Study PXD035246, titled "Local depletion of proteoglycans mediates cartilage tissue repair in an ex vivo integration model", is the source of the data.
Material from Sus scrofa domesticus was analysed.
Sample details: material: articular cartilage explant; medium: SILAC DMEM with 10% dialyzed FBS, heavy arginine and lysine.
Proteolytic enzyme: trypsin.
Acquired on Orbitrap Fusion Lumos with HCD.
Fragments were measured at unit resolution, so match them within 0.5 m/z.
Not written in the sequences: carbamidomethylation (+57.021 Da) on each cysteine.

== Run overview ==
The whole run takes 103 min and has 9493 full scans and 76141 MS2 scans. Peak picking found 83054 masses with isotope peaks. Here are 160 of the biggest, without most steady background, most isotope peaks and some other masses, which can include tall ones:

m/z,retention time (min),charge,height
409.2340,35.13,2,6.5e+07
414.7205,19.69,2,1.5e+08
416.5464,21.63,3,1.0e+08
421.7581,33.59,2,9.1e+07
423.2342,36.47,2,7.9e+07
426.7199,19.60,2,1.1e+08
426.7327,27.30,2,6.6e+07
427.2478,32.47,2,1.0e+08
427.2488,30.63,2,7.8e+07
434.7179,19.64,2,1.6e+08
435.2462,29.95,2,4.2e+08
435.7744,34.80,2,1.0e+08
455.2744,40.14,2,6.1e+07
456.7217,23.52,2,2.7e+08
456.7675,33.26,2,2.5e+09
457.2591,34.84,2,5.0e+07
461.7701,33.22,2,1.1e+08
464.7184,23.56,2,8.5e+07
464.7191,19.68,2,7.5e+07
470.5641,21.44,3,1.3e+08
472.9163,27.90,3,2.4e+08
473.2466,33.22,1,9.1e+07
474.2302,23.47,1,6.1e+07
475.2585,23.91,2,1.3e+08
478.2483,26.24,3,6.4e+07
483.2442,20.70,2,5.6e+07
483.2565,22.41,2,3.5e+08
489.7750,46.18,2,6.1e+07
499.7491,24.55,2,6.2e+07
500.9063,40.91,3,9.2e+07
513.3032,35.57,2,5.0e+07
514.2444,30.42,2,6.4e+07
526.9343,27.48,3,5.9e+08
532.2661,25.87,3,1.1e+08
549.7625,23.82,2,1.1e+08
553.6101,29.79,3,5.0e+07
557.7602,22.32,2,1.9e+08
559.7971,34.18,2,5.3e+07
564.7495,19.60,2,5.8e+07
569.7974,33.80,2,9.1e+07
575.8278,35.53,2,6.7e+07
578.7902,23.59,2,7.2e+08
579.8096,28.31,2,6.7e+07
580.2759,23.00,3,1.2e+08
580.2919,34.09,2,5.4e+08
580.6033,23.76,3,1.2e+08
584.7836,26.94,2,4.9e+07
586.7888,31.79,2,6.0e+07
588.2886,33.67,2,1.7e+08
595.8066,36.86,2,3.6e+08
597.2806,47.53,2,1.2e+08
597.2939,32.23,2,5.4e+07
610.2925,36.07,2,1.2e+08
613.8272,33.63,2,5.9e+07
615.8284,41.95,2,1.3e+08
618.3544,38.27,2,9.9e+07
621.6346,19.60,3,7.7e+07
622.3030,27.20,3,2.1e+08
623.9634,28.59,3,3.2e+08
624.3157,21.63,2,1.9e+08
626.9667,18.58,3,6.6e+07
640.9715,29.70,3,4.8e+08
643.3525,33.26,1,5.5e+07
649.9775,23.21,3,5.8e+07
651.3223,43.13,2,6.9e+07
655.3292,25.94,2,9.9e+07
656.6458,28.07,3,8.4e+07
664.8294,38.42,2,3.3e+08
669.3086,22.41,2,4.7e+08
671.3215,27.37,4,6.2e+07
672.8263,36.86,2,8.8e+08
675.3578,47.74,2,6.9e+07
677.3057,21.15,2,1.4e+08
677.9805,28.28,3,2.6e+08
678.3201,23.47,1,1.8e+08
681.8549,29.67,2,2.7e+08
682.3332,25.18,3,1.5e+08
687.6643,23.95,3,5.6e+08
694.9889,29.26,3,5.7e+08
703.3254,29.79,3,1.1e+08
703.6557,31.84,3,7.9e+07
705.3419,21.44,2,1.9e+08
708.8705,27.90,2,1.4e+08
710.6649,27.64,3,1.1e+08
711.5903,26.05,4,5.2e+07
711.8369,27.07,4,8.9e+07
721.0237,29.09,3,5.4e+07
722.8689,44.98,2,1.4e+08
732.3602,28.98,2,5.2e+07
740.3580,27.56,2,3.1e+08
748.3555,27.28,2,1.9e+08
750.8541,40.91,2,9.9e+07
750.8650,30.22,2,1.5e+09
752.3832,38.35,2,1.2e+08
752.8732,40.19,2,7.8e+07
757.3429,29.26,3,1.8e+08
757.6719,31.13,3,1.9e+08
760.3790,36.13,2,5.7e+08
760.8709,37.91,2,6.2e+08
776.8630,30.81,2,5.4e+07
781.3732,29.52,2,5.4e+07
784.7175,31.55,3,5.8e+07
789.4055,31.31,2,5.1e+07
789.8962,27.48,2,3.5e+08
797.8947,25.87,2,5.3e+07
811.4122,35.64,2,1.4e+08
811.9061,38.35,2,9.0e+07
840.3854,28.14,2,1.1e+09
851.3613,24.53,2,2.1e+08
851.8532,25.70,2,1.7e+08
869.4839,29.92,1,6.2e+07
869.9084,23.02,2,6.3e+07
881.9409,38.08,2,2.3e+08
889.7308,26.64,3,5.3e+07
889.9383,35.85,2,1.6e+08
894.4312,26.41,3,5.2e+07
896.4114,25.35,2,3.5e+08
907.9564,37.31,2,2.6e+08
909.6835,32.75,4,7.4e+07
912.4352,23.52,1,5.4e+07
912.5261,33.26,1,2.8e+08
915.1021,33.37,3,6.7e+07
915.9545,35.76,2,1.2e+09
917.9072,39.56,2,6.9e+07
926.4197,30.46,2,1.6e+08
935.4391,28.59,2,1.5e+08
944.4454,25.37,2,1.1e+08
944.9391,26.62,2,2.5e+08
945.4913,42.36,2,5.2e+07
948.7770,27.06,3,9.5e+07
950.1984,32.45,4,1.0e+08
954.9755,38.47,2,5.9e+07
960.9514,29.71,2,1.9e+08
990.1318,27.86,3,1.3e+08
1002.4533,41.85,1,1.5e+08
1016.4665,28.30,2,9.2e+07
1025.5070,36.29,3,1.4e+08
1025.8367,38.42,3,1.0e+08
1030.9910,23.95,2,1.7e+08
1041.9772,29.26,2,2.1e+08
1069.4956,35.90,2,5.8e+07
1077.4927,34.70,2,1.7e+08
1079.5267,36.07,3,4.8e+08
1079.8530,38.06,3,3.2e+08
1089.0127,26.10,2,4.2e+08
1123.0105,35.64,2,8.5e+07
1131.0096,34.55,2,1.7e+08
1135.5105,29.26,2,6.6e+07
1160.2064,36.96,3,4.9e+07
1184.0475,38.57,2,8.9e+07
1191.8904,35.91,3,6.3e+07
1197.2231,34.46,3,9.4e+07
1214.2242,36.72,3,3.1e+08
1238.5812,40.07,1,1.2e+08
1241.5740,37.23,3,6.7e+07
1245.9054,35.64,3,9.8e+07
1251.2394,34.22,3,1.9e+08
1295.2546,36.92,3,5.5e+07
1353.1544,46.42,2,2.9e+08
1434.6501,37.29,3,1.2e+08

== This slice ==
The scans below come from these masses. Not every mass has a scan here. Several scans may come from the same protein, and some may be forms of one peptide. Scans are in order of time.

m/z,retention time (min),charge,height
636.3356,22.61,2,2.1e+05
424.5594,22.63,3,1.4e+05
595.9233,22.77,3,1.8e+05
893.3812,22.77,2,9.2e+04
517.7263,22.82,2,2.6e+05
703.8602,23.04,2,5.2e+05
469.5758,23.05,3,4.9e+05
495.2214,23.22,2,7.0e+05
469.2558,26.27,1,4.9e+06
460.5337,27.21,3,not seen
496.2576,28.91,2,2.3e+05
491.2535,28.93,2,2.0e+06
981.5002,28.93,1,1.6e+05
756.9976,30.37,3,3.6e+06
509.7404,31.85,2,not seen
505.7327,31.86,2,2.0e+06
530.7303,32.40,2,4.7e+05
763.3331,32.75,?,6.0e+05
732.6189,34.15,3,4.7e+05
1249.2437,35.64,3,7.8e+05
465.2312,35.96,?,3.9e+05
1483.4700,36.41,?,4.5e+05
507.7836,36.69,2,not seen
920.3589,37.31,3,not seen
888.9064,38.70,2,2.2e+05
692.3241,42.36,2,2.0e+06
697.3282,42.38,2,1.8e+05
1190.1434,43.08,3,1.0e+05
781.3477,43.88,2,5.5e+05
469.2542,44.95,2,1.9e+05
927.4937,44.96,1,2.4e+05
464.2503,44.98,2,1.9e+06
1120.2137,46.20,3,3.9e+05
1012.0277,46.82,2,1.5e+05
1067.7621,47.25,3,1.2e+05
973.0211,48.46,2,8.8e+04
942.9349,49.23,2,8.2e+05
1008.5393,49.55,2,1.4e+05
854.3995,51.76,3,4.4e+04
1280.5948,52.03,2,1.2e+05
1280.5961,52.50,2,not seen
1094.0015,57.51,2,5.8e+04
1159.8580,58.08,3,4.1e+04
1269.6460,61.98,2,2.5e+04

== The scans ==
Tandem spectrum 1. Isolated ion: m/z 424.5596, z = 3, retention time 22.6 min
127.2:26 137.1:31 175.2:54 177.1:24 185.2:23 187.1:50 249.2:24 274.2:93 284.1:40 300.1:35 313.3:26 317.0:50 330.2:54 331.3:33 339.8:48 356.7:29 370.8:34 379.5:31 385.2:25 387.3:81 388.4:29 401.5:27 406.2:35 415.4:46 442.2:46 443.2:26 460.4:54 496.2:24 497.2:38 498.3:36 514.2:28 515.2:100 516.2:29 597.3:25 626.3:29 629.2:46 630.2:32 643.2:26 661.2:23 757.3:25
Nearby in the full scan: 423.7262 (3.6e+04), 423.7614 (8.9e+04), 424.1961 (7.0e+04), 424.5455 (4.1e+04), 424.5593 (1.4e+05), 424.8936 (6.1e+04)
Explained peaks: 175.2 (y1); 274.2 (y2); 387.3 (y3); 643.2 (y5); 317.0 (b2); 629.2 (b5); 300.1 (b2-17); 379.5 (y6^2 or b6^2); 515.2 (b4 or y4); 757.3 (b6 or y6); 388.4 (y3 13C)
Interpretation: CRPTNQQIVR [99%]

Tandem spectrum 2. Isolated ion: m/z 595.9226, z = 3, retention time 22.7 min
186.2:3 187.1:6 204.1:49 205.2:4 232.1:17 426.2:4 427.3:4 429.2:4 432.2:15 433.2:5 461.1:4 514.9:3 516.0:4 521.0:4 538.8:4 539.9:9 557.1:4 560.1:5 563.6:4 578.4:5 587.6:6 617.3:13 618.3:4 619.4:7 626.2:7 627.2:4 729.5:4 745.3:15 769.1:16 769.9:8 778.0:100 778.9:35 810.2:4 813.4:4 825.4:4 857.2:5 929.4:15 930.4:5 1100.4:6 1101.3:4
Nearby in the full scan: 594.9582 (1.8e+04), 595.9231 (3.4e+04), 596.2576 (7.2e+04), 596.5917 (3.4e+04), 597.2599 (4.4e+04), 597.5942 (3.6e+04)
Explained peaks: 432.2 (y3); 560.1 (y4); 617.3 (y5); 745.3 (y6); 929.4 (y8); 1100.4 (y10); 619.4 (y11^2); 729.5 (y13^2); 778.0 (y14^2); 813.4 (y15^2); 232.1 (b2); 857.2 (b8); 429.2 (b8^2); 204.1 (a2); 769.1 (y14-18^2 or y14-17^2); 433.2 (y3 13C); 618.3 (y5 13C); 930.4 (y8 13C); 1101.3 (y10 13C)
Interpretation: CAPGYHGNPSQGQPCR [99%]

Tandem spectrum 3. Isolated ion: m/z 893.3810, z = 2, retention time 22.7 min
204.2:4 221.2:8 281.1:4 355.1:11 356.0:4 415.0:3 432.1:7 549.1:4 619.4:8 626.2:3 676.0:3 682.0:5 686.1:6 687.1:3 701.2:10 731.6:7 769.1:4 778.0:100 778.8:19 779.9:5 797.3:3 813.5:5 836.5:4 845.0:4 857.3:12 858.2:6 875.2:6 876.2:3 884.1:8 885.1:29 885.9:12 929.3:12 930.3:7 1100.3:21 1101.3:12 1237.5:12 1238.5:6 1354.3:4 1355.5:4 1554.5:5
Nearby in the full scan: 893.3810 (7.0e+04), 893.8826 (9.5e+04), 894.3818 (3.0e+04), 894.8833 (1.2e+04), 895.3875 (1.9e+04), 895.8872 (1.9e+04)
Same neutral mass as scan 2, at another charge and at about the same time. Shared peaks include scan 2's b8, y3, y8, y10, y11^2, y14^2 and y15^2.
Explained peaks: 432.1 (y3); 929.3 (y8); 1100.3 (y10); 1237.5 (y11); 619.4 (y11^2); 701.2 (y12^2); 1554.5 (y14); 778.0 (y14^2); 813.5 (y15^2); 549.1 (b5); 686.1 (b6); 857.3 (b8); 1354.3 (b13); 415.0 (y3-17); 885.1 (prec-17^2); 687.1 (b6 13C); 858.2 (b8 13C); 930.3 (y8 13C); 1101.3 (y10 13C); 1238.5 (y11 13C); 1355.5 (b13 13C)
Interpretation: CAPGYHGNPSQGQPCR [90%]

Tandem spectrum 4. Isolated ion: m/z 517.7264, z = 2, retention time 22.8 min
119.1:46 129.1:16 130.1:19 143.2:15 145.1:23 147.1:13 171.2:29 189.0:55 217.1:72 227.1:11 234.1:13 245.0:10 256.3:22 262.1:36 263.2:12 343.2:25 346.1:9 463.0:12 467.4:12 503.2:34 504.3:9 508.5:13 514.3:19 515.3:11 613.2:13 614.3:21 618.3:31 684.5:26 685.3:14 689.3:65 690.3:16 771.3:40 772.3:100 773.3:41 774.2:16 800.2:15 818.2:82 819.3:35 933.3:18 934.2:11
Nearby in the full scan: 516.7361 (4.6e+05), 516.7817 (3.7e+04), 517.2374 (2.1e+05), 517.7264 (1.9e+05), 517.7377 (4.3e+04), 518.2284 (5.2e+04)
Explained peaks: 147.1 (y1); 343.2 (y3); 503.2 (y4); 618.3 (y5); 689.3 (y6); 818.2 (y7); 933.3 (y8); 467.4 (y8^2); 217.1 (b2); 346.1 (b3); 129.1 (y1-18); 130.1 (y1-17); 800.2 (y7-18); 771.3 (b7-18); 189.0 (a2); 504.3 (y4 13C); 690.3 (y6 13C); 819.3 (y7 13C); 934.2 (y8 13C)
Interpretation: TDEADCPVK [99%]

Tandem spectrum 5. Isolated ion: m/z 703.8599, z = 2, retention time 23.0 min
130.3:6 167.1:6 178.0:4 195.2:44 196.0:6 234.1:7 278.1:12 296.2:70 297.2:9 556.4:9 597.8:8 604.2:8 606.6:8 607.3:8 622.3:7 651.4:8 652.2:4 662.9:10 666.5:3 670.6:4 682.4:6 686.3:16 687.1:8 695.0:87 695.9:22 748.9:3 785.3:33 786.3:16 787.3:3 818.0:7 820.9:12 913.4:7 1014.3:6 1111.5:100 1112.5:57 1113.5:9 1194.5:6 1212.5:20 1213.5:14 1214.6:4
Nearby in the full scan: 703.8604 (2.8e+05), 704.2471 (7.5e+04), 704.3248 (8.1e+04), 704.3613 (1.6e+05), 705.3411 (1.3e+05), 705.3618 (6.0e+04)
Explained peaks: 785.3 (y7); 913.4 (y8); 1014.3 (y9); 1111.5 (y10); 556.4 (y10^2); 1212.5 (y11); 607.3 (y11^2); 195.2 (b2); 296.2 (b3); 622.3 (b6); 1194.5 (y11-18); 597.8 (y11-18^2); 666.5 (y12-18^2); 178.0 (b2-17); 278.1 (b3-18); 604.2 (b6-18); 167.1 (a2); 695.0 (prec-18^2); 786.3 (y7 13C); 1112.5 (y10 13C); 1213.5 (y11 13C)
Interpretation: GHTPTQPGTLNQR [90%]

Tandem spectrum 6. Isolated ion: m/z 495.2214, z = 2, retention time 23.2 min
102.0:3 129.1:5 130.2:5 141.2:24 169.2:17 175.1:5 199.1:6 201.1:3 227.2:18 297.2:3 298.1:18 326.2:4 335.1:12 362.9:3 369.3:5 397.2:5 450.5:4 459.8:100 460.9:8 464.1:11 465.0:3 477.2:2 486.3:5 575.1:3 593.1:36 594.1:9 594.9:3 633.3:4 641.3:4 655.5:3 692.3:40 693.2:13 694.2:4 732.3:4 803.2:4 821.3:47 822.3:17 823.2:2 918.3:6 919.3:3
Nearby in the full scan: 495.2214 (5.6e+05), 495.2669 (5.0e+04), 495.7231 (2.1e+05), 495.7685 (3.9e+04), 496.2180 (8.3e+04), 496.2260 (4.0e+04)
Explained peaks: 175.1 (y1); 335.1 (y2); 464.1 (y3); 593.1 (y4); 297.2 (y4^2); 692.3 (y5); 821.3 (y6); 918.3 (y7); 459.8 (y7^2); 169.2 (b2); 298.1 (b3); 397.2 (b4); 575.1 (y4-18); 803.2 (y6-18); 141.2 (a2); 369.3 (a4); 486.3 (prec-18^2); 465.0 (y3 13C); 594.1 (y4 13C); 693.2 (y5 13C); 822.3 (y6 13C); 919.3 (y7 13C)
Interpretation: APEVEECR [99%]

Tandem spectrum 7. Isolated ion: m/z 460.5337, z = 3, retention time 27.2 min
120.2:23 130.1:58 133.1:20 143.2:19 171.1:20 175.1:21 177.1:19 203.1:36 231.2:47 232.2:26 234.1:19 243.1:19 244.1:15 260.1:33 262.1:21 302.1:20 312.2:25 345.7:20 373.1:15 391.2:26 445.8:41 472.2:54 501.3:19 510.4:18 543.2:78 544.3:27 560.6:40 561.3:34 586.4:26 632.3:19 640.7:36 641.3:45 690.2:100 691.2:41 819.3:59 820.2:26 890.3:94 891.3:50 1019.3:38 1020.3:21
Explained peaks: 175.1 (y1); 312.2 (y2); 472.2 (y3); 543.2 (y4); 231.2 (y5^3); 819.3 (y6); 890.3 (y7); 445.8 (y7^2); 1019.3 (y8); 510.4 (y8^2); 560.6 (y9^2); 640.7 (y10^2); 260.1 (b2); 501.3 (y8-18^2); 345.7 (y5^2 or b6^2); 690.2 (y5 or b6); 120.2 (immonium F); 544.3 (y4 13C); 820.2 (y6 13C); 891.3 (y7 13C); 1020.3 (y8 13C)
Interpretation: VCTEAEFACHR [99%]

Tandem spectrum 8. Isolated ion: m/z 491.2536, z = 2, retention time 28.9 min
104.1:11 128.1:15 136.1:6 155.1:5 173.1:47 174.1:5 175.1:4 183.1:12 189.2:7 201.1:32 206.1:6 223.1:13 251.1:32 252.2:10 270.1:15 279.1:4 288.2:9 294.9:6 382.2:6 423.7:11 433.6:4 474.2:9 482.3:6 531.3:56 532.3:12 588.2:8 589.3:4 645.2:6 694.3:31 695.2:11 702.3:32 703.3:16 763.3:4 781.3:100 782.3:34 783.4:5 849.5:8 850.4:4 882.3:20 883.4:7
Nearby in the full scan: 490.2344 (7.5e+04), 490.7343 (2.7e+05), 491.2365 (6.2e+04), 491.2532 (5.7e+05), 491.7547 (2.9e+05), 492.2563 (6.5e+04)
Explained peaks: 474.2 (y4); 531.3 (y5); 781.3 (y7); 882.3 (y8); 201.1 (b2); 763.3 (y7-18); 382.2 (y7-18^2); 183.1 (b2-18); 173.1 (a2); 270.1 (b3-18 or y2-18); 288.2 (y2 or b3); 694.3 (y6 or b7); 482.3 (prec-18^2); 136.1 (immonium Y); 532.3 (y5 13C); 782.3 (y7 13C); 883.4 (y8 13C)
Interpretation: VTSYGGELR [99%]

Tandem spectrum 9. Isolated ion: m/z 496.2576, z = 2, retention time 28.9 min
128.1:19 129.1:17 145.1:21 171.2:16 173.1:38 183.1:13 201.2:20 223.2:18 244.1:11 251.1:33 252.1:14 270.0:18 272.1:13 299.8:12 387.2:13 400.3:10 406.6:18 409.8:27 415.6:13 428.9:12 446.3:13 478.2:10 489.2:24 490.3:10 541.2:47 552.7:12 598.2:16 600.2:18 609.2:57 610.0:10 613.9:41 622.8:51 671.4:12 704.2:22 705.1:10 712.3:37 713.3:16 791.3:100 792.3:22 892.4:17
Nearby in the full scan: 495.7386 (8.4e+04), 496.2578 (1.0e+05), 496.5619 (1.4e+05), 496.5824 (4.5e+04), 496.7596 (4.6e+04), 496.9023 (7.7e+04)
Relative to scan 8, the neutral mass is about 10.01 Da heavier. Shared peaks include that scan's b2. Moved by the same mass: scan 8's y5 to 541.2, y7 to 791.3, y8 to 892.4.
Explained peaks: 541.2 (y5); 704.2 (y6); 791.3 (y7); 892.4 (y8); 201.2 (b2); 183.1 (b2-18); 270.0 (b3-18); 173.1 (a2); 705.1 (y6 13C); 792.3 (y7 13C)
Interpretation: VTSYGGELR[Label:13C(6)15N(4)] [99%]

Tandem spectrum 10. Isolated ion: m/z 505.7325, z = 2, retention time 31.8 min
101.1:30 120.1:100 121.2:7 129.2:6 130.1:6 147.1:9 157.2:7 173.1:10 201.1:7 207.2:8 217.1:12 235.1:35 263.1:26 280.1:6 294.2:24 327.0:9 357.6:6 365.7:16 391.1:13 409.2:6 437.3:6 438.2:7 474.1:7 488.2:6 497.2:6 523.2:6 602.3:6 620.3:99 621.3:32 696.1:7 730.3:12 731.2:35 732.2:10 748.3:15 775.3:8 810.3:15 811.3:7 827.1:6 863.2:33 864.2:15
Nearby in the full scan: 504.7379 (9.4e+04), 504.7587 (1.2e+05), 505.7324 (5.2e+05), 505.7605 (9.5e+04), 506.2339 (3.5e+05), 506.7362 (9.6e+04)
Explained peaks: 147.1 (y1); 294.2 (y2); 409.2 (y3); 523.2 (y4); 620.3 (y5); 748.3 (y6); 863.2 (y7); 263.1 (b2); 391.1 (b3); 488.2 (b4); 129.2 (y1-18); 730.3 (y6-18); 365.7 (y6-18^2); 235.1 (a2); 621.3 (y5 13C)
Interpretation: FDQPNDFK [99%]

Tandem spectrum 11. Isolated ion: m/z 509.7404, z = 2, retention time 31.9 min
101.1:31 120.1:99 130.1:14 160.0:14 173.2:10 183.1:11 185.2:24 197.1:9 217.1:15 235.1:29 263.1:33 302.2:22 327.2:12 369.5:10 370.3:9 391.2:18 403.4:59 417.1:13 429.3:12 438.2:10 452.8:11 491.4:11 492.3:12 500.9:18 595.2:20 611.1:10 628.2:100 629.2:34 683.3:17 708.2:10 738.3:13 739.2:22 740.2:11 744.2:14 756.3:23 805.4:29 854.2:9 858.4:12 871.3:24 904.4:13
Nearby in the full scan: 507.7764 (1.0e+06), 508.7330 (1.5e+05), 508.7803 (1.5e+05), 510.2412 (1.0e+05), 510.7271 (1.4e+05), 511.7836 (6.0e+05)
Relative to scan 10, the neutral mass is about 8.02 Da heavier. The peaks in common include scan 10's b2 and b3. Shifted by that mass: scan 10's y2 to 302.2, y3 to 417.1, y5 to 628.2, y6 to 756.3, y7 to 871.3.
Explained peaks: 302.2 (y2); 417.1 (y3); 628.2 (y5); 756.3 (y6); 871.3 (y7); 263.1 (b2); 391.2 (b3); 235.1 (a2); 500.9 (prec-18^2); 629.2 (y5 13C)
Interpretation: FDQPNDFK[Label:13C(6)15N(2)] [99%]

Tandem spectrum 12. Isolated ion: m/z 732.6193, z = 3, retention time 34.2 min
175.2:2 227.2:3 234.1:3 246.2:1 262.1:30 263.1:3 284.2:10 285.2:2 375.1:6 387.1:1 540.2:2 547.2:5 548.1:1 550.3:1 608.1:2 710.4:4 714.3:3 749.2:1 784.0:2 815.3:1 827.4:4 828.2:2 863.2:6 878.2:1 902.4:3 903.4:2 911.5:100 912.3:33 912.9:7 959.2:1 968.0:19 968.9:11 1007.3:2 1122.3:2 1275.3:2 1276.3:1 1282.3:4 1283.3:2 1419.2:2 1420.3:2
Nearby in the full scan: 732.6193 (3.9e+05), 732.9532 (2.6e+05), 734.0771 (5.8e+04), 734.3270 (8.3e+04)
Explained peaks: 175.2 (y1); 387.1 (y3); 547.2 (y4); 749.2 (y6); 1122.3 (y9); 1282.3 (y10); 710.4 (y11^2); 784.0 (y12^2); 827.4 (y13^2); 863.2 (y14^2); 911.5 (y15^2); 608.1 (y15^3); 968.0 (y16^2); 262.1 (b2); 375.1 (b3); 902.4 (y15-18^2); 234.1 (a2); 548.1 (y4 13C); 1283.3 (y10 13C)
Interpretation: TCIPASFHCDEESDCPDR [99%]

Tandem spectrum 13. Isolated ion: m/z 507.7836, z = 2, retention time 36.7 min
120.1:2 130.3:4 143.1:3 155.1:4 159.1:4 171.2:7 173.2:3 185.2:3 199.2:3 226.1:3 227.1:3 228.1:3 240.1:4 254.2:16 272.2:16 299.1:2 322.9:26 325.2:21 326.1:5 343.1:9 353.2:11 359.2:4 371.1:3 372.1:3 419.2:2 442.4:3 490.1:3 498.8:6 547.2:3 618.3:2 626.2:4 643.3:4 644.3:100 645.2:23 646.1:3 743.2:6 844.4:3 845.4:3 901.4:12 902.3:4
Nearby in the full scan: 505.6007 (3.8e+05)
Explained peaks: 185.2 (y1); 419.2 (y3); 547.2 (y4); 644.3 (y5); 322.9 (y5^2); 844.4 (y7); 901.4 (y8); 171.2 (b2); 371.1 (b4); 626.2 (y5-18); 353.2 (b4-18); 143.1 (a2); 343.1 (a4); 254.2 (b3-18 or y2-18); 272.2 (y2 or b3); 498.8 (prec-18^2); 120.1 (immonium F); 645.2 (y5 13C); 902.3 (y8 13C)
Interpretation: LGTVPQFSR[Label:13C(6)15N(4)] [98%]

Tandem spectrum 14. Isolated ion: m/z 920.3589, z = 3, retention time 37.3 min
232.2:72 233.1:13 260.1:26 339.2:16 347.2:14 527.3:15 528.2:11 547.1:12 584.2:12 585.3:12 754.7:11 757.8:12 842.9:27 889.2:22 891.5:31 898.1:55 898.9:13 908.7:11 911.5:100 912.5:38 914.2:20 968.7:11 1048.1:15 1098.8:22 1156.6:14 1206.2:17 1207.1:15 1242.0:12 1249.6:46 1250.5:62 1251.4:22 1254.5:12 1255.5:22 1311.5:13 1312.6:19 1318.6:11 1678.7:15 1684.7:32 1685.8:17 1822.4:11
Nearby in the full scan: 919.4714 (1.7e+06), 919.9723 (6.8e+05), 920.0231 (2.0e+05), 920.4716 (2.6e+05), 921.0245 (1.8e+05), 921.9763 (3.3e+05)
Explained peaks: 547.1 (y4); 911.5 (y15^2); 1048.1 (y17^2); 1098.8 (y18^2); 1206.2 (y20^2); 1249.6 (y21^2); 260.1 (b2); 347.2 (b3); 232.2 (a2)
Interpretation: CVSTNTCIPASFHCDEESDCPDR via the M+2 peak [60%]; CVSTN[Deamidated]TCIPASFHCDEESDCPDR via the M+1 peak [15%]; another sequence or form [25%]
The 1 Da shift has two readings: isotope or deamidation.

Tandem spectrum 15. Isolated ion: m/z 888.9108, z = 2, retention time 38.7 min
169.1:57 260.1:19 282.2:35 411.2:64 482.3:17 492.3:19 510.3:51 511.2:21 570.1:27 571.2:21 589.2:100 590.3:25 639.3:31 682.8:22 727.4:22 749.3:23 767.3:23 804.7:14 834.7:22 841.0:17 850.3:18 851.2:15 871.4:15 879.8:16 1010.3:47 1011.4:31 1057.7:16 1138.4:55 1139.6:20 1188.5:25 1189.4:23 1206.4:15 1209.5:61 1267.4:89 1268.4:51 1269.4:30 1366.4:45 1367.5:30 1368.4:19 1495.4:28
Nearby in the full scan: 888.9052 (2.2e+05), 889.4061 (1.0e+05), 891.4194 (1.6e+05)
Explained peaks: 589.2 (y5); 749.3 (y6); 850.3 (y7); 1010.3 (y8); 1138.4 (y9); 570.1 (y9^2); 1267.4 (y10); 1366.4 (y11); 1495.4 (y12); 804.7 (y13^2); 169.1 (b2); 282.2 (b3); 411.2 (b4); 510.3 (b5); 639.3 (b6); 767.3 (b7); 1188.5 (b10); 482.3 (a5); 492.3 (b5-18 or y4); 879.8 (prec-18^2); 511.2 (b5 13C); 590.3 (y5 13C); 1011.4 (y8 13C); 1139.6 (y9 13C); 1189.4 (b10 13C); 1268.4 (y10 13C); 1367.5 (y11 13C)
Interpretation: PALEVEQCTCPPGYR [90%]

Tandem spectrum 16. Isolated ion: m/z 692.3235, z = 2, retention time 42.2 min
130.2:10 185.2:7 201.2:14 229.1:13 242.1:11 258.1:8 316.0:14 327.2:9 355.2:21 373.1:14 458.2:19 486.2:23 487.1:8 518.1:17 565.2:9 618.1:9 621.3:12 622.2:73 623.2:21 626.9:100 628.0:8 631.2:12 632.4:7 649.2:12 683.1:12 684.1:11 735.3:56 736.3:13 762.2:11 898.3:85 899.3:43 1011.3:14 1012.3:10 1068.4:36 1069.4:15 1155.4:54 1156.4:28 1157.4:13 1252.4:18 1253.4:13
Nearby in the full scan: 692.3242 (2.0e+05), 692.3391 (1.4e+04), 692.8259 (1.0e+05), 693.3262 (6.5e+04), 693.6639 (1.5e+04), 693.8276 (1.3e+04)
Explained peaks: 565.2 (y4); 622.2 (y5); 735.3 (y6); 898.3 (y7); 1011.3 (y8); 1068.4 (y9); 1155.4 (y10); 1252.4 (y11); 626.9 (y11^2); 229.1 (b2); 316.0 (b3); 373.1 (b4); 486.2 (b5); 649.2 (b6); 762.2 (b7); 355.2 (b4-18); 631.2 (b6-18); 458.2 (a5); 683.1 (prec-18^2); 487.1 (b5 13C); 623.2 (y5 13C); 736.3 (y6 13C); 899.3 (y7 13C); 1012.3 (y8 13C); 1069.4 (y9 13C); 1156.4 (y10 13C); 1253.4 (y11 13C)
Interpretation: MPSGLYLGTCER [99%]

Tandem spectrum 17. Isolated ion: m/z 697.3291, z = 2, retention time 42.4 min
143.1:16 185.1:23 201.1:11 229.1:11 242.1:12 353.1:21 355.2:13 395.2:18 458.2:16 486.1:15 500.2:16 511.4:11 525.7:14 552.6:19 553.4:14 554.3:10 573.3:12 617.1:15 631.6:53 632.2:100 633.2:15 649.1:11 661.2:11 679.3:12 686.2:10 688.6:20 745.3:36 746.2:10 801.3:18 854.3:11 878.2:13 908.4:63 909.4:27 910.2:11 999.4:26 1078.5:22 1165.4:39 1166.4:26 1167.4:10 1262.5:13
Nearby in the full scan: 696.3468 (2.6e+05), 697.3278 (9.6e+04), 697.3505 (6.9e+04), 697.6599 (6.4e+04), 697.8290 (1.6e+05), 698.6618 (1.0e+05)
Against scan 16, this peptide measures about 10.01 Da heavier. Shared peaks include that scan's b2, b5 and b6. Moved by the same mass: that scan's y5 to 632.2, y6 to 745.3, y7 to 908.4, y9 to 1078.5, y10 to 1165.4.
Explained peaks: 185.1 (y1); 632.2 (y5); 745.3 (y6); 908.4 (y7); 511.4 (y8^2); 1078.5 (y9); 1165.4 (y10); 1262.5 (y11); 631.6 (y11^2); 229.1 (b2); 486.1 (b5); 649.1 (b6); 355.2 (b4-18); 801.3 (b8-18); 201.1 (a2); 458.2 (a5); 688.6 (prec-18^2); 633.2 (y5 13C); 746.2 (y6 13C); 909.4 (y7 13C); 1166.4 (y10 13C)
Interpretation: MPSGLYLGTCER[Label:13C(6)15N(4)] [99%]

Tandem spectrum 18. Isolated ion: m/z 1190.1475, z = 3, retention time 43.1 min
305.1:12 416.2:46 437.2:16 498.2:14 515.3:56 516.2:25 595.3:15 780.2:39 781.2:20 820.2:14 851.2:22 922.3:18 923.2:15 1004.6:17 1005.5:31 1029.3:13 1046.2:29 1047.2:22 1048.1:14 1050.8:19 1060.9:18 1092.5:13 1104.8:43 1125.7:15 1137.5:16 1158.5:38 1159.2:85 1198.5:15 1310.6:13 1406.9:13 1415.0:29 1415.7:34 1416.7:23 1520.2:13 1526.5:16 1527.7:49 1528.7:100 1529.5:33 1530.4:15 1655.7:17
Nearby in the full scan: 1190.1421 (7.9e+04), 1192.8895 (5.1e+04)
Explained peaks: 780.2 (y6); 851.2 (y7); 922.3 (y8); 1526.5 (y13); 1004.6 (y18^2); 1527.7 (y27^2); 416.2 (b4); 515.3 (b5); 1198.5 (b11); 595.3 (y4 or b6-17); 820.2 (b8-18 or y14^2); 1415.0 (y25^2 or b27-18^2); 516.2 (b5 13C); 781.2 (y6 13C)
Interpretation: DDGQVPEPISCSCDPQGSISNQCDAAGQCQCK [90%]

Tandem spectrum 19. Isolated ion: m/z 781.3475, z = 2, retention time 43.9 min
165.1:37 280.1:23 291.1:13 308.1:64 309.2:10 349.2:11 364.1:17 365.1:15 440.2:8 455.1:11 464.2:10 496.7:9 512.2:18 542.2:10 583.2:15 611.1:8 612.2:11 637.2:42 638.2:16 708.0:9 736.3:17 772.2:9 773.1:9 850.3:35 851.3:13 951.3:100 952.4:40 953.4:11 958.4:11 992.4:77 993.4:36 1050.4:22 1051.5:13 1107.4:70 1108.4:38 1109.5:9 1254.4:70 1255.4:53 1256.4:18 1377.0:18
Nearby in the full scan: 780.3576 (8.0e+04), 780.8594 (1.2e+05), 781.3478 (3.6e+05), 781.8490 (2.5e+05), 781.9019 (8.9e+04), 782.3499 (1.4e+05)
Explained peaks: 349.2 (y3); 637.2 (y5); 736.3 (y6); 850.3 (y7); 951.3 (y8); 1050.4 (y9); 1107.4 (y10); 1254.4 (y11); 708.0 (y12^2); 308.1 (b2); 455.1 (b3); 512.2 (b4); 611.1 (b5); 280.1 (a2); 583.2 (a5); 772.2 (prec-18^2); 773.1 (prec-17^2); 638.2 (y5 13C); 851.3 (y7 13C); 952.4 (y8 13C); 1051.5 (y9 13C); 1108.4 (y10 13C); 1255.4 (y11 13C)
Interpretation: FCFGVTNVCQSSR [99%]

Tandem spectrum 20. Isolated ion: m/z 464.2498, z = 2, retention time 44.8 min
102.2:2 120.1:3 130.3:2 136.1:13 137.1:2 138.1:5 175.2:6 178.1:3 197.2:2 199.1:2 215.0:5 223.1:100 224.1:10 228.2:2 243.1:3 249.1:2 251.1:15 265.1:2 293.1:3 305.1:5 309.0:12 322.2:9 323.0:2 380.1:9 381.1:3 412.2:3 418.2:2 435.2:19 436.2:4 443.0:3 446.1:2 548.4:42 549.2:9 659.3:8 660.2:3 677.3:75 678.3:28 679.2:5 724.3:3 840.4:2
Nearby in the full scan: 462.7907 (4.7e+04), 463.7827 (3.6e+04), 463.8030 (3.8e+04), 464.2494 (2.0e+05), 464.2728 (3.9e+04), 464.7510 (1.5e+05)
Explained peaks: 175.2 (y1); 322.2 (y2); 435.2 (y3); 548.4 (y4); 677.3 (y5); 840.4 (y6); 251.1 (b2); 380.1 (b3); 305.1 (y2-17); 418.2 (y3-17); 659.3 (y5-18); 223.1 (a2); 120.1 (immonium F); 136.1 (immonium Y); 381.1 (b3 13C); 436.2 (y3 13C); 549.2 (y4 13C); 660.2 (y5-18 13C); 678.3 (y5 13C)
Interpretation: SYEIIFR [95%]

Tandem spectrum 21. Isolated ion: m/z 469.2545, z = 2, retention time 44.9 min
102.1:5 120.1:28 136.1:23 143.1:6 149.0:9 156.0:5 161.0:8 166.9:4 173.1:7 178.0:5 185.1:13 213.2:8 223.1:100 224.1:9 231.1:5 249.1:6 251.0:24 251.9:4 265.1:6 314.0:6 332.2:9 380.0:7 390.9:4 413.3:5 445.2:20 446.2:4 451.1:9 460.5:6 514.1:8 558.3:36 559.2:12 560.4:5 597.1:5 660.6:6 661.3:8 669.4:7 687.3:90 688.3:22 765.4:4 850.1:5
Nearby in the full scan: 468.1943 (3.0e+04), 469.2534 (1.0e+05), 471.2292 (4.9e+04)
Relative to scan 20, this peptide measures about 10.01 Da heavier. The peaks in common include that scan's b2 and b3. Shifted by that mass: that scan's y1 to 185.1, y2 to 332.2, y3 to 445.2, y4 to 558.3, y5 to 687.3.
Explained peaks: 185.1 (y1); 332.2 (y2); 445.2 (y3); 558.3 (y4); 687.3 (y5); 251.0 (b2); 380.0 (b3); 669.4 (y5-18); 223.1 (a2); 120.1 (immonium F); 136.1 (immonium Y); 446.2 (y3 13C); 559.2 (y4 13C); 688.3 (y5 13C)
Interpretation: SYEIIFR[Label:13C(6)15N(4)] [99%]

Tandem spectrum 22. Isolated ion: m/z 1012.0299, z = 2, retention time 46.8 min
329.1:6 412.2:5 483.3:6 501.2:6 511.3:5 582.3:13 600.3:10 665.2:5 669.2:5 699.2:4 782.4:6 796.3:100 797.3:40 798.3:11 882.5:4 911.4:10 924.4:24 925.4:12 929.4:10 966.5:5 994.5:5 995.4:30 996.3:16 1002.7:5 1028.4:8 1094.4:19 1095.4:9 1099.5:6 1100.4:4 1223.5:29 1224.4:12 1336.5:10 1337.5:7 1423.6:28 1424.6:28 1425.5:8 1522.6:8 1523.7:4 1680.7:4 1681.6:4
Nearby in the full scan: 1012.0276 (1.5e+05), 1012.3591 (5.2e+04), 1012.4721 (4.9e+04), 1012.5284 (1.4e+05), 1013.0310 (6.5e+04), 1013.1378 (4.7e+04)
Explained peaks: 329.1 (y3); 699.2 (y7); 796.3 (y8); 924.4 (y9); 995.4 (y10); 1094.4 (y11); 1223.5 (y12); 1336.5 (y13); 1423.6 (y14); 1522.6 (y15); 1680.7 (y17); 501.2 (b6); 600.3 (b7); 929.4 (b10); 1028.4 (b11); 1099.5 (b12); 412.2 (b5-18); 483.3 (b6-18); 582.3 (b7-18); 669.2 (b8-18); 782.4 (b9-18); 911.4 (b10-18); 797.3 (y8 13C); 925.4 (y9 13C); 996.3 (y10 13C); 1095.4 (y11 13C); 1100.4 (b12 13C); 1224.4 (y12 13C); 1337.5 (y13 13C); 1424.6 (y14 13C); 1523.7 (y15 13C); 1681.6 (y17 13C)
Interpretation: AASISAVSLEVAQPGPSEGPR [99%]

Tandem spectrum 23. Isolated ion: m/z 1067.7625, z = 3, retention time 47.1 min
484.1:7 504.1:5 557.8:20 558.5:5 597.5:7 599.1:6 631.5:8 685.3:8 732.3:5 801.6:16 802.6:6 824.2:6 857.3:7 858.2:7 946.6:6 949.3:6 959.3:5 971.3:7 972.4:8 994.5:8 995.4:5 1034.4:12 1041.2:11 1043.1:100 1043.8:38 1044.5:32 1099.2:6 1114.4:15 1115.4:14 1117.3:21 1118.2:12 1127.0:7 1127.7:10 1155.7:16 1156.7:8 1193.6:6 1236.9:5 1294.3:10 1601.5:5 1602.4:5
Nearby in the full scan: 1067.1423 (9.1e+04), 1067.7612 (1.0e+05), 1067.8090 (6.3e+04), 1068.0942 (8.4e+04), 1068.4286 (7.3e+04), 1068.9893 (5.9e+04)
Explained peaks: 685.3 (y6); 857.3 (y8); 1114.4 (y10); 557.8 (y10^2); 1601.5 (y14); 801.6 (y14^2); 994.5 (y17^2); 1043.1 (y18^2); 1127.0 (y20^2); 1155.7 (y21^2); 824.2 (y22^3); 504.1 (b5); 732.3 (b7); 949.3 (b9); 1117.3 (b11); 1044.5 (b19^2); 599.1 (b6-18); 1099.2 (b11-18); 1034.4 (y18-17^2 or y18-18^2); 1118.2 (b11 13C); 1602.4 (y14 13C)
Interpretation: DGSDELDCGPAPPCEPNEFPCGN[Deamidated]GHCALK [85%]; another sequence or form [15%]

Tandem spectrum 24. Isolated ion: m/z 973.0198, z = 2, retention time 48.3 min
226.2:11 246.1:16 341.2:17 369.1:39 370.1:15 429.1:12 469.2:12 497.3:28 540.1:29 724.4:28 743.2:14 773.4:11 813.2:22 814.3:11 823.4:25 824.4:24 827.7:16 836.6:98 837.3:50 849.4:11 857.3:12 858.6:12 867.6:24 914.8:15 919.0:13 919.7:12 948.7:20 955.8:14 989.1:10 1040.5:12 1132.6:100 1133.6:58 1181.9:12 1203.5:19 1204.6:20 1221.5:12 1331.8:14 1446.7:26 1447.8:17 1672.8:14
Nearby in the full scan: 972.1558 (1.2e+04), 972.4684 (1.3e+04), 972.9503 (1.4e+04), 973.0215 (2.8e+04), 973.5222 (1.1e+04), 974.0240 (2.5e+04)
Explained peaks: 369.1 (y3); 497.3 (y4); 724.4 (y6); 823.4 (y7); 1132.6 (y10); 1331.8 (y12); 1446.7 (y13); 836.6 (y15^2); 813.2 (b7); 1221.5 (b11); 1204.6 (b11-17); 246.1 (a2); 1203.5 (y11 or b11-18); 814.3 (b7 13C); 1133.6 (y10 13C); 1447.8 (y13 13C)
Interpretation: CLPQDQAPLVVQVQPPR [99%]

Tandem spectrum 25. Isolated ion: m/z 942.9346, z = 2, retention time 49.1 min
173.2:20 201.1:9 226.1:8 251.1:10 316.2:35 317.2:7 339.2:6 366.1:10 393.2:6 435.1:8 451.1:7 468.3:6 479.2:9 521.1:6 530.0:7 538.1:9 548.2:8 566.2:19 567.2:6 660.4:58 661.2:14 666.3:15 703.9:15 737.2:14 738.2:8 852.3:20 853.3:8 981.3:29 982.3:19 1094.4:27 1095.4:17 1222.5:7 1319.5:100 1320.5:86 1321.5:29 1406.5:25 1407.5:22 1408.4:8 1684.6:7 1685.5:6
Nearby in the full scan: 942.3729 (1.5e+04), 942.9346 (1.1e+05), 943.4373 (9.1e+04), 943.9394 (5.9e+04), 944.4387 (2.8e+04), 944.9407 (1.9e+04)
Explained peaks: 393.2 (y3); 666.3 (y6); 737.2 (y7); 852.3 (y8); 981.3 (y9); 1094.4 (y10); 1222.5 (y11); 1319.5 (y12); 660.4 (y12^2); 1406.5 (y13); 703.9 (y13^2); 1684.6 (y15); 201.1 (b2); 316.2 (b3); 479.2 (b4); 566.2 (b5); 548.2 (b5-18); 173.2 (a2); 451.1 (a4); 538.1 (a5); 567.2 (b5 13C); 738.2 (y7 13C); 853.3 (y8 13C); 982.3 (y9 13C); 1095.4 (y10 13C); 1320.5 (y12 13C); 1407.5 (y13 13C); 1685.5 (y15 13C)
Interpretation: SIDYSPQLEDAGSEAFR [99%]

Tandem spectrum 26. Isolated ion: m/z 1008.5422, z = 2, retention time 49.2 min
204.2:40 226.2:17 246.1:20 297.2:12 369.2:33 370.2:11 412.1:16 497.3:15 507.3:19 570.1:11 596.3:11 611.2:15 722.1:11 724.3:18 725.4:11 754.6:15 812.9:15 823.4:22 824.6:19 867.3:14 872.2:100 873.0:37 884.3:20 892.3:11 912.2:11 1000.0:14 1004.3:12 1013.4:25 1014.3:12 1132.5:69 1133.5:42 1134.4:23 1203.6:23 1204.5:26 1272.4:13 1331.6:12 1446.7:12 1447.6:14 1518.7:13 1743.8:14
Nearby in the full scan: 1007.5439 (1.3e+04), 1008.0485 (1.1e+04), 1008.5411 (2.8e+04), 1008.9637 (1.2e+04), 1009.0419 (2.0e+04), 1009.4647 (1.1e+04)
Explained peaks: 369.2 (y3); 497.3 (y4); 596.3 (y5); 724.3 (y6); 823.4 (y7); 1132.5 (y10); 1203.6 (y11); 1331.6 (y12); 1446.7 (y13); 872.2 (y16^2); 570.1 (b5); 884.3 (b8); 867.3 (b8-17); 246.1 (a2); 370.2 (y3 13C); 725.4 (y6 13C); 1133.5 (y10 13C)
Interpretation: CLPQADQAPLVVQVQPPR [99%]

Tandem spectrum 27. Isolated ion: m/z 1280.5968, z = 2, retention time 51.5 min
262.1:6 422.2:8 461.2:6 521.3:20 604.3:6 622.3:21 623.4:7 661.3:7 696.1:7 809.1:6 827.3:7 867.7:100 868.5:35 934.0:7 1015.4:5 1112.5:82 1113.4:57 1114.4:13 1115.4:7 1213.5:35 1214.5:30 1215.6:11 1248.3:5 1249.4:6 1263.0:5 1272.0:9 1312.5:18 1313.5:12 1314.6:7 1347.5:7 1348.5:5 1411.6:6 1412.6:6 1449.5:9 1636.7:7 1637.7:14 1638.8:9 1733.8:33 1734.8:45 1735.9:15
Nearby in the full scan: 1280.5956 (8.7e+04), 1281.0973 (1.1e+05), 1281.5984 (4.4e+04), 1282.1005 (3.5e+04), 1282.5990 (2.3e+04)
Explained peaks: 262.1 (y2); 461.2 (y4); 661.3 (y6); 1015.4 (y9); 1112.5 (y10); 1213.5 (y11); 1312.5 (y12); 1411.6 (y13); 1636.7 (y15); 1733.8 (y16); 867.7 (y16^2); 696.1 (b6); 827.3 (b7); 1248.3 (b11); 1347.5 (b12); 809.1 (b7-18); 1113.4 (y10 13C); 1214.5 (y11 13C); 1313.5 (y12 13C); 1348.5 (b12 13C); 1412.6 (y13 13C)
Interpretation: SDEFGCMPPQVVTPPQESIQASR [99%]

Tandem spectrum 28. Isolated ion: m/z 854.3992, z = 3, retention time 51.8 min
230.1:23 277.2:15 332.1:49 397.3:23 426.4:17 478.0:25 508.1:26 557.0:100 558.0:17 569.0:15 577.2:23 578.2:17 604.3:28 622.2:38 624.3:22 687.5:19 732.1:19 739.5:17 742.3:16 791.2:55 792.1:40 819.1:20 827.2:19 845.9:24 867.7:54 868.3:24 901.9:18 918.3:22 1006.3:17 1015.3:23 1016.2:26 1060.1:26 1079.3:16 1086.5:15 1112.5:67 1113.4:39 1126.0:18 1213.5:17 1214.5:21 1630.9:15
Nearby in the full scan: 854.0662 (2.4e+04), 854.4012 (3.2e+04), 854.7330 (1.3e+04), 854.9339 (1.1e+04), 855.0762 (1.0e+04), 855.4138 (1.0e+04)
Explained peaks: 918.3 (y8); 1112.5 (y10); 557.0 (y10^2); 1213.5 (y11); 819.1 (y15^2); 867.7 (y16^2); 332.1 (b3); 827.2 (b7); 508.1 (a5 or y9^2); 1113.4 (y10 13C)
Interpretation: SDEFGCMPPQVVTPPQESIQASR via the M+1 peak [90%]

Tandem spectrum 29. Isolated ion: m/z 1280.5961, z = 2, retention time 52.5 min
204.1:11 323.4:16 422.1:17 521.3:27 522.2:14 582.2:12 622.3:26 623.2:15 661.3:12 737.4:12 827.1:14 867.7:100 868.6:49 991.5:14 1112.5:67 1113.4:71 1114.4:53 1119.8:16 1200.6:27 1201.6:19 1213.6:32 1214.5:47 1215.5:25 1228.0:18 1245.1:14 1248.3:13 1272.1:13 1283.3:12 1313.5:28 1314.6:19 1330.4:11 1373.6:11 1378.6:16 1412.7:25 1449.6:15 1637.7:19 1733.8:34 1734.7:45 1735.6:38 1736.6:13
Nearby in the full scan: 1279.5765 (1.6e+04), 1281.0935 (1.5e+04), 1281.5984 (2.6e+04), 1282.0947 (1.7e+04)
The same precursor as scan 27. The peaks in common include scan 27's b7, b11, y6, y10, y11, y16 and y16^2.
Explained peaks: 661.3 (y6); 1112.5 (y10); 1213.6 (y11); 1733.8 (y16); 867.7 (y16^2); 827.1 (b7); 1248.3 (b11); 1228.0 (y22-18^2); 1330.4 (b12-17)
Interpretation: SDEFGCMPPQVVTPPQESIQASR [60%]; another sequence or form [40%]

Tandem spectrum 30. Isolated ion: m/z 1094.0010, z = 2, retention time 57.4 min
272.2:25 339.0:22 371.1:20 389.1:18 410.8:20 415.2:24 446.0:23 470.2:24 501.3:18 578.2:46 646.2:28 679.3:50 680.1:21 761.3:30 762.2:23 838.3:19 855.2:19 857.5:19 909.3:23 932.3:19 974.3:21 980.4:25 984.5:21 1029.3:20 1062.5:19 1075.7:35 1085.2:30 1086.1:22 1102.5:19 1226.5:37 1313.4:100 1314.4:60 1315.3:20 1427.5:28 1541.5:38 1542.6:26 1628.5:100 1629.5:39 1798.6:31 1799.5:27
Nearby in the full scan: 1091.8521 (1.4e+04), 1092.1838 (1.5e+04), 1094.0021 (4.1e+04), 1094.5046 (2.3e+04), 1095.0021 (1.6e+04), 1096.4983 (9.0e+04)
Explained peaks: 415.2 (y4); 578.2 (y5); 679.3 (y6); 980.4 (y9); 1226.5 (y11); 1313.4 (y12); 1541.5 (y14); 1628.5 (y15); 1798.6 (y17); 389.1 (b4); 446.0 (b5); 646.2 (b7); 761.3 (b8); 371.1 (b4-18); 1085.2 (prec-18^2); 1314.4 (y12 13C); 1542.6 (y14 13C); 1629.5 (y15 13C); 1799.5 (y17 13C)
Interpretation: MASVGLSDISMDTTVTYATSH [99%]

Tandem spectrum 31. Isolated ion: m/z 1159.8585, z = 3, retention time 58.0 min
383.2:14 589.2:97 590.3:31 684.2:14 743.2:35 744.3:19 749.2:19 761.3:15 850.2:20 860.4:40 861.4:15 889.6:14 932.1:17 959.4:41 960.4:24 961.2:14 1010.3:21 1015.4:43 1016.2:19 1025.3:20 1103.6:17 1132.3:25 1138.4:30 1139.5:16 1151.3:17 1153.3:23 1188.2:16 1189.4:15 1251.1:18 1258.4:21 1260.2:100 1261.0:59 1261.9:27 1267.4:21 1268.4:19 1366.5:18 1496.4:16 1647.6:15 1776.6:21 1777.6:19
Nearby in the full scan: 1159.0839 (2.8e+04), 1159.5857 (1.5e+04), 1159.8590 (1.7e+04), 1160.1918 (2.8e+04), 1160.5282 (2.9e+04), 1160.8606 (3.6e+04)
Relative to scan 15, this peptide measures about 1700.75 Da heavier. Shared peaks include that scan's y5, y6, y7, y8, y9, y10 and y11.
Explained peaks: 589.2 (y5); 749.2 (y6); 850.2 (y7); 1010.3 (y8); 1138.4 (y9); 1267.4 (y10); 1366.5 (y11); 684.2 (y11^2); 1776.6 (y15); 1260.2 (y22^2); 860.4 (b9); 959.4 (b10); 1251.1 (y22-18^2); 761.3 (a8); 590.3 (y5 13C); 861.4 (b9 13C); 960.4 (b10 13C); 1139.5 (y9 13C); 1268.4 (y10 13C); 1777.6 (y15 13C)
Interpretation: VSGISMDVAVPEDTGQDPALEVEQCTCPPGYR [90%]

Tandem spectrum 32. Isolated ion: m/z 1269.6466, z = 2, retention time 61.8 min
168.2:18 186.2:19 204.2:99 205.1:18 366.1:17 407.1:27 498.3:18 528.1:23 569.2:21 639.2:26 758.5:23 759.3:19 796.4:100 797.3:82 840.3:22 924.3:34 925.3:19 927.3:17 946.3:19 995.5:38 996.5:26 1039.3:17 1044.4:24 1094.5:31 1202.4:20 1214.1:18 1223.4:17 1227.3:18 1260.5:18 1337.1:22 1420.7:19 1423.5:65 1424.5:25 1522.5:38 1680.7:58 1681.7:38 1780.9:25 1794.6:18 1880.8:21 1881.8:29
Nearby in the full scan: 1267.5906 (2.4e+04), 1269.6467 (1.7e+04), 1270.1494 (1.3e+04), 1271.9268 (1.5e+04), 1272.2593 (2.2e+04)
Relative to scan 22, the neutral mass is about 515.23 Da heavier. The peaks in common include scan 22's y8, y9, y10, y11, y12, y14, y15 and y17.
Explained peaks: 796.4 (y8); 924.3 (y9); 995.5 (y10); 1094.5 (y11); 1223.4 (y12); 1423.5 (y14); 1522.5 (y15); 1680.7 (y17); 1880.8 (y19); 1202.4 (b13); 528.1 (y5-17); 498.3 (b5-18); 569.2 (b6-18); 840.3 (b9-18); 927.3 (b10-18); 1260.5 (prec-18^2); 925.3 (y9 13C); 996.5 (y10 13C); 1424.5 (y14 13C); 1681.7 (y17 13C); 1881.8 (y19 13C)
Interpretation: SSMPLAASISAVSLEVAQPGPSEGPR [90%]

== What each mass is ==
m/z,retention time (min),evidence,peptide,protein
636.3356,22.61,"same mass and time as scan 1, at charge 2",CRPTNQQIVR,Basement membrane-specific heparan sulfate proteoglycan core protein (A0A481BCW8)
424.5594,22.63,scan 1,CRPTNQQIVR,Basement membrane-specific heparan sulfate proteoglycan core protein (A0A481BCW8)
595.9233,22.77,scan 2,CAPGYHGNPSQGQPCR,Basement membrane-specific heparan sulfate proteoglycan core protein (A0A481BCW8)
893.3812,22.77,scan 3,CAPGYHGNPSQGQPCR,Basement membrane-specific heparan sulfate proteoglycan core protein (A0A481BCW8)
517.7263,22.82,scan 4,TDEADCPVK,Basement membrane-specific heparan sulfate proteoglycan core protein (A0A481BCW8)
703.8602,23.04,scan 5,GHTPTQPGTLNQR,Basement membrane-specific heparan sulfate proteoglycan core protein (A0A481BCW8)
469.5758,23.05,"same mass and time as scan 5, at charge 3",GHTPTQPGTLNQR,Basement membrane-specific heparan sulfate proteoglycan core protein (A0A481BCW8)
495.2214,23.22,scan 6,APEVEECR,Basement membrane-specific heparan sulfate proteoglycan core protein (A0A481BCW8)
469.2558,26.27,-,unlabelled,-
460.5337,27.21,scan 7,VCTEAEFACHR,Basement membrane-specific heparan sulfate proteoglycan core protein (A0A481BCW8)
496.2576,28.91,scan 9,VTSYGGELR[Label:13C(6)15N(4)],Basement membrane-specific heparan sulfate proteoglycan core protein (A0A481BCW8)
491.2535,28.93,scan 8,VTSYGGELR,Basement membrane-specific heparan sulfate proteoglycan core protein (A0A481BCW8)
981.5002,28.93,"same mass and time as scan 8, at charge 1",VTSYGGELR,Basement membrane-specific heparan sulfate proteoglycan core protein (A0A481BCW8)
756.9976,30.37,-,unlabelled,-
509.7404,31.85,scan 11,FDQPNDFK[Label:13C(6)15N(2)],Basement membrane-specific heparan sulfate proteoglycan core protein (A0A481BCW8)
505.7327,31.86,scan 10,FDQPNDFK,Basement membrane-specific heparan sulfate proteoglycan core protein (A0A481BCW8)
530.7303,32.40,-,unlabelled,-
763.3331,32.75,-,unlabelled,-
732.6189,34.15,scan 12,TCIPASFHCDEESDCPDR,Basement membrane-specific heparan sulfate proteoglycan core protein (A0A481BCW8)
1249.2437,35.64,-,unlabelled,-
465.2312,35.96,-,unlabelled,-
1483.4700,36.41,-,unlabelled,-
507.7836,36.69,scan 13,LGTVPQFSR[Label:13C(6)15N(4)],Basement membrane-specific heparan sulfate proteoglycan core protein (A0A481BCW8)
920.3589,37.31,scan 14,CVSTNTCIPASFHCDEESDCPDR via the M+2 peak (uncertain),"Basement membrane-specific heparan sulfate proteoglycan core protein (A0A481BCW8), if the peptide is right"
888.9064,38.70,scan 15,PALEVEQCTCPPGYR,Basement membrane-specific heparan sulfate proteoglycan core protein (A0A481BCW8)
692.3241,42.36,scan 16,MPSGLYLGTCER,Basement membrane-specific heparan sulfate proteoglycan core protein (A0A481BCW8)
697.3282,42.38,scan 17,MPSGLYLGTCER[Label:13C(6)15N(4)],Basement membrane-specific heparan sulfate proteoglycan core protein (A0A481BCW8)
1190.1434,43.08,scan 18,DDGQVPEPISCSCDPQGSISNQCDAAGQCQCK,Basement membrane-specific heparan sulfate proteoglycan core protein (A0A481BCW8)
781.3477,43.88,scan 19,FCFGVTNVCQSSR,Basement membrane-specific heparan sulfate proteoglycan core protein (A0A481BCW8)
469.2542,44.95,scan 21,SYEIIFR[Label:13C(6)15N(4)],Basement membrane-specific heparan sulfate proteoglycan core protein (A0A481BCW8)
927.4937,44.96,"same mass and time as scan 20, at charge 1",SYEIIFR,Basement membrane-specific heparan sulfate proteoglycan core protein (A0A481BCW8)
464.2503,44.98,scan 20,SYEIIFR,Basement membrane-specific heparan sulfate proteoglycan core protein (A0A481BCW8)
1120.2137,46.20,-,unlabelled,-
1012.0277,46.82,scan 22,AASISAVSLEVAQPGPSEGPR,Basement membrane-specific heparan sulfate proteoglycan core protein (A0A481BCW8)
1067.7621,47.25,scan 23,DGSDELDCGPAPPCEPNEFPCGN[Deamidated]GHCALK,Basement membrane-specific heparan sulfate proteoglycan core protein (A0A481BCW8)
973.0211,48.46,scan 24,CLPQDQAPLVVQVQPPR,a variant or close relative of Basement membrane-specific heparan sulfate proteoglycan core protein (A0A481BCW8)
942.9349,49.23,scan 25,SIDYSPQLEDAGSEAFR,Basement membrane-specific heparan sulfate proteoglycan core protein (A0A481BCW8)
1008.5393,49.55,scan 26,CLPQADQAPLVVQVQPPR,Basement membrane-specific heparan sulfate proteoglycan core protein (A0A481BCW8)
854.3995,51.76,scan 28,SDEFGCMPPQVVTPPQESIQASR via the M+1 peak,Basement membrane-specific heparan sulfate proteoglycan core protein (A0A481BCW8)
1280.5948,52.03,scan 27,SDEFGCMPPQVVTPPQESIQASR,Basement membrane-specific heparan sulfate proteoglycan core protein (A0A481BCW8)
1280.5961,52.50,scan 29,SDEFGCMPPQVVTPPQESIQASR (uncertain),"Basement membrane-specific heparan sulfate proteoglycan core protein (A0A481BCW8), if the peptide is right"
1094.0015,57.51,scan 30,MASVGLSDISMDTTVTYATSH,Basement membrane-specific heparan sulfate proteoglycan core protein (A0A481BCW8)
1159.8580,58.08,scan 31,VSGISMDVAVPEDTGQDPALEVEQCTCPPGYR,Basement membrane-specific heparan sulfate proteoglycan core protein (A0A481BCW8)
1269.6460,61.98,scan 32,SSMPLAASISAVSLEVAQPGPSEGPR,Basement membrane-specific heparan sulfate proteoglycan core protein (A0A481BCW8)

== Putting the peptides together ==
- Scans 1, 2, 3, 4, 5, 6, 7, 8, 9, 10, 11, 12, 13, 15, 16, 17, 18, 19, 20, 21, 22, 23, 24, 25, 26, 27, 28, 30, 31 and 32: 24 peptides of Basement membrane-specific heparan sulfate proteoglycan core protein (A0A481BCW8) or of its close relatives. Scans 14 and 29 may belong here too.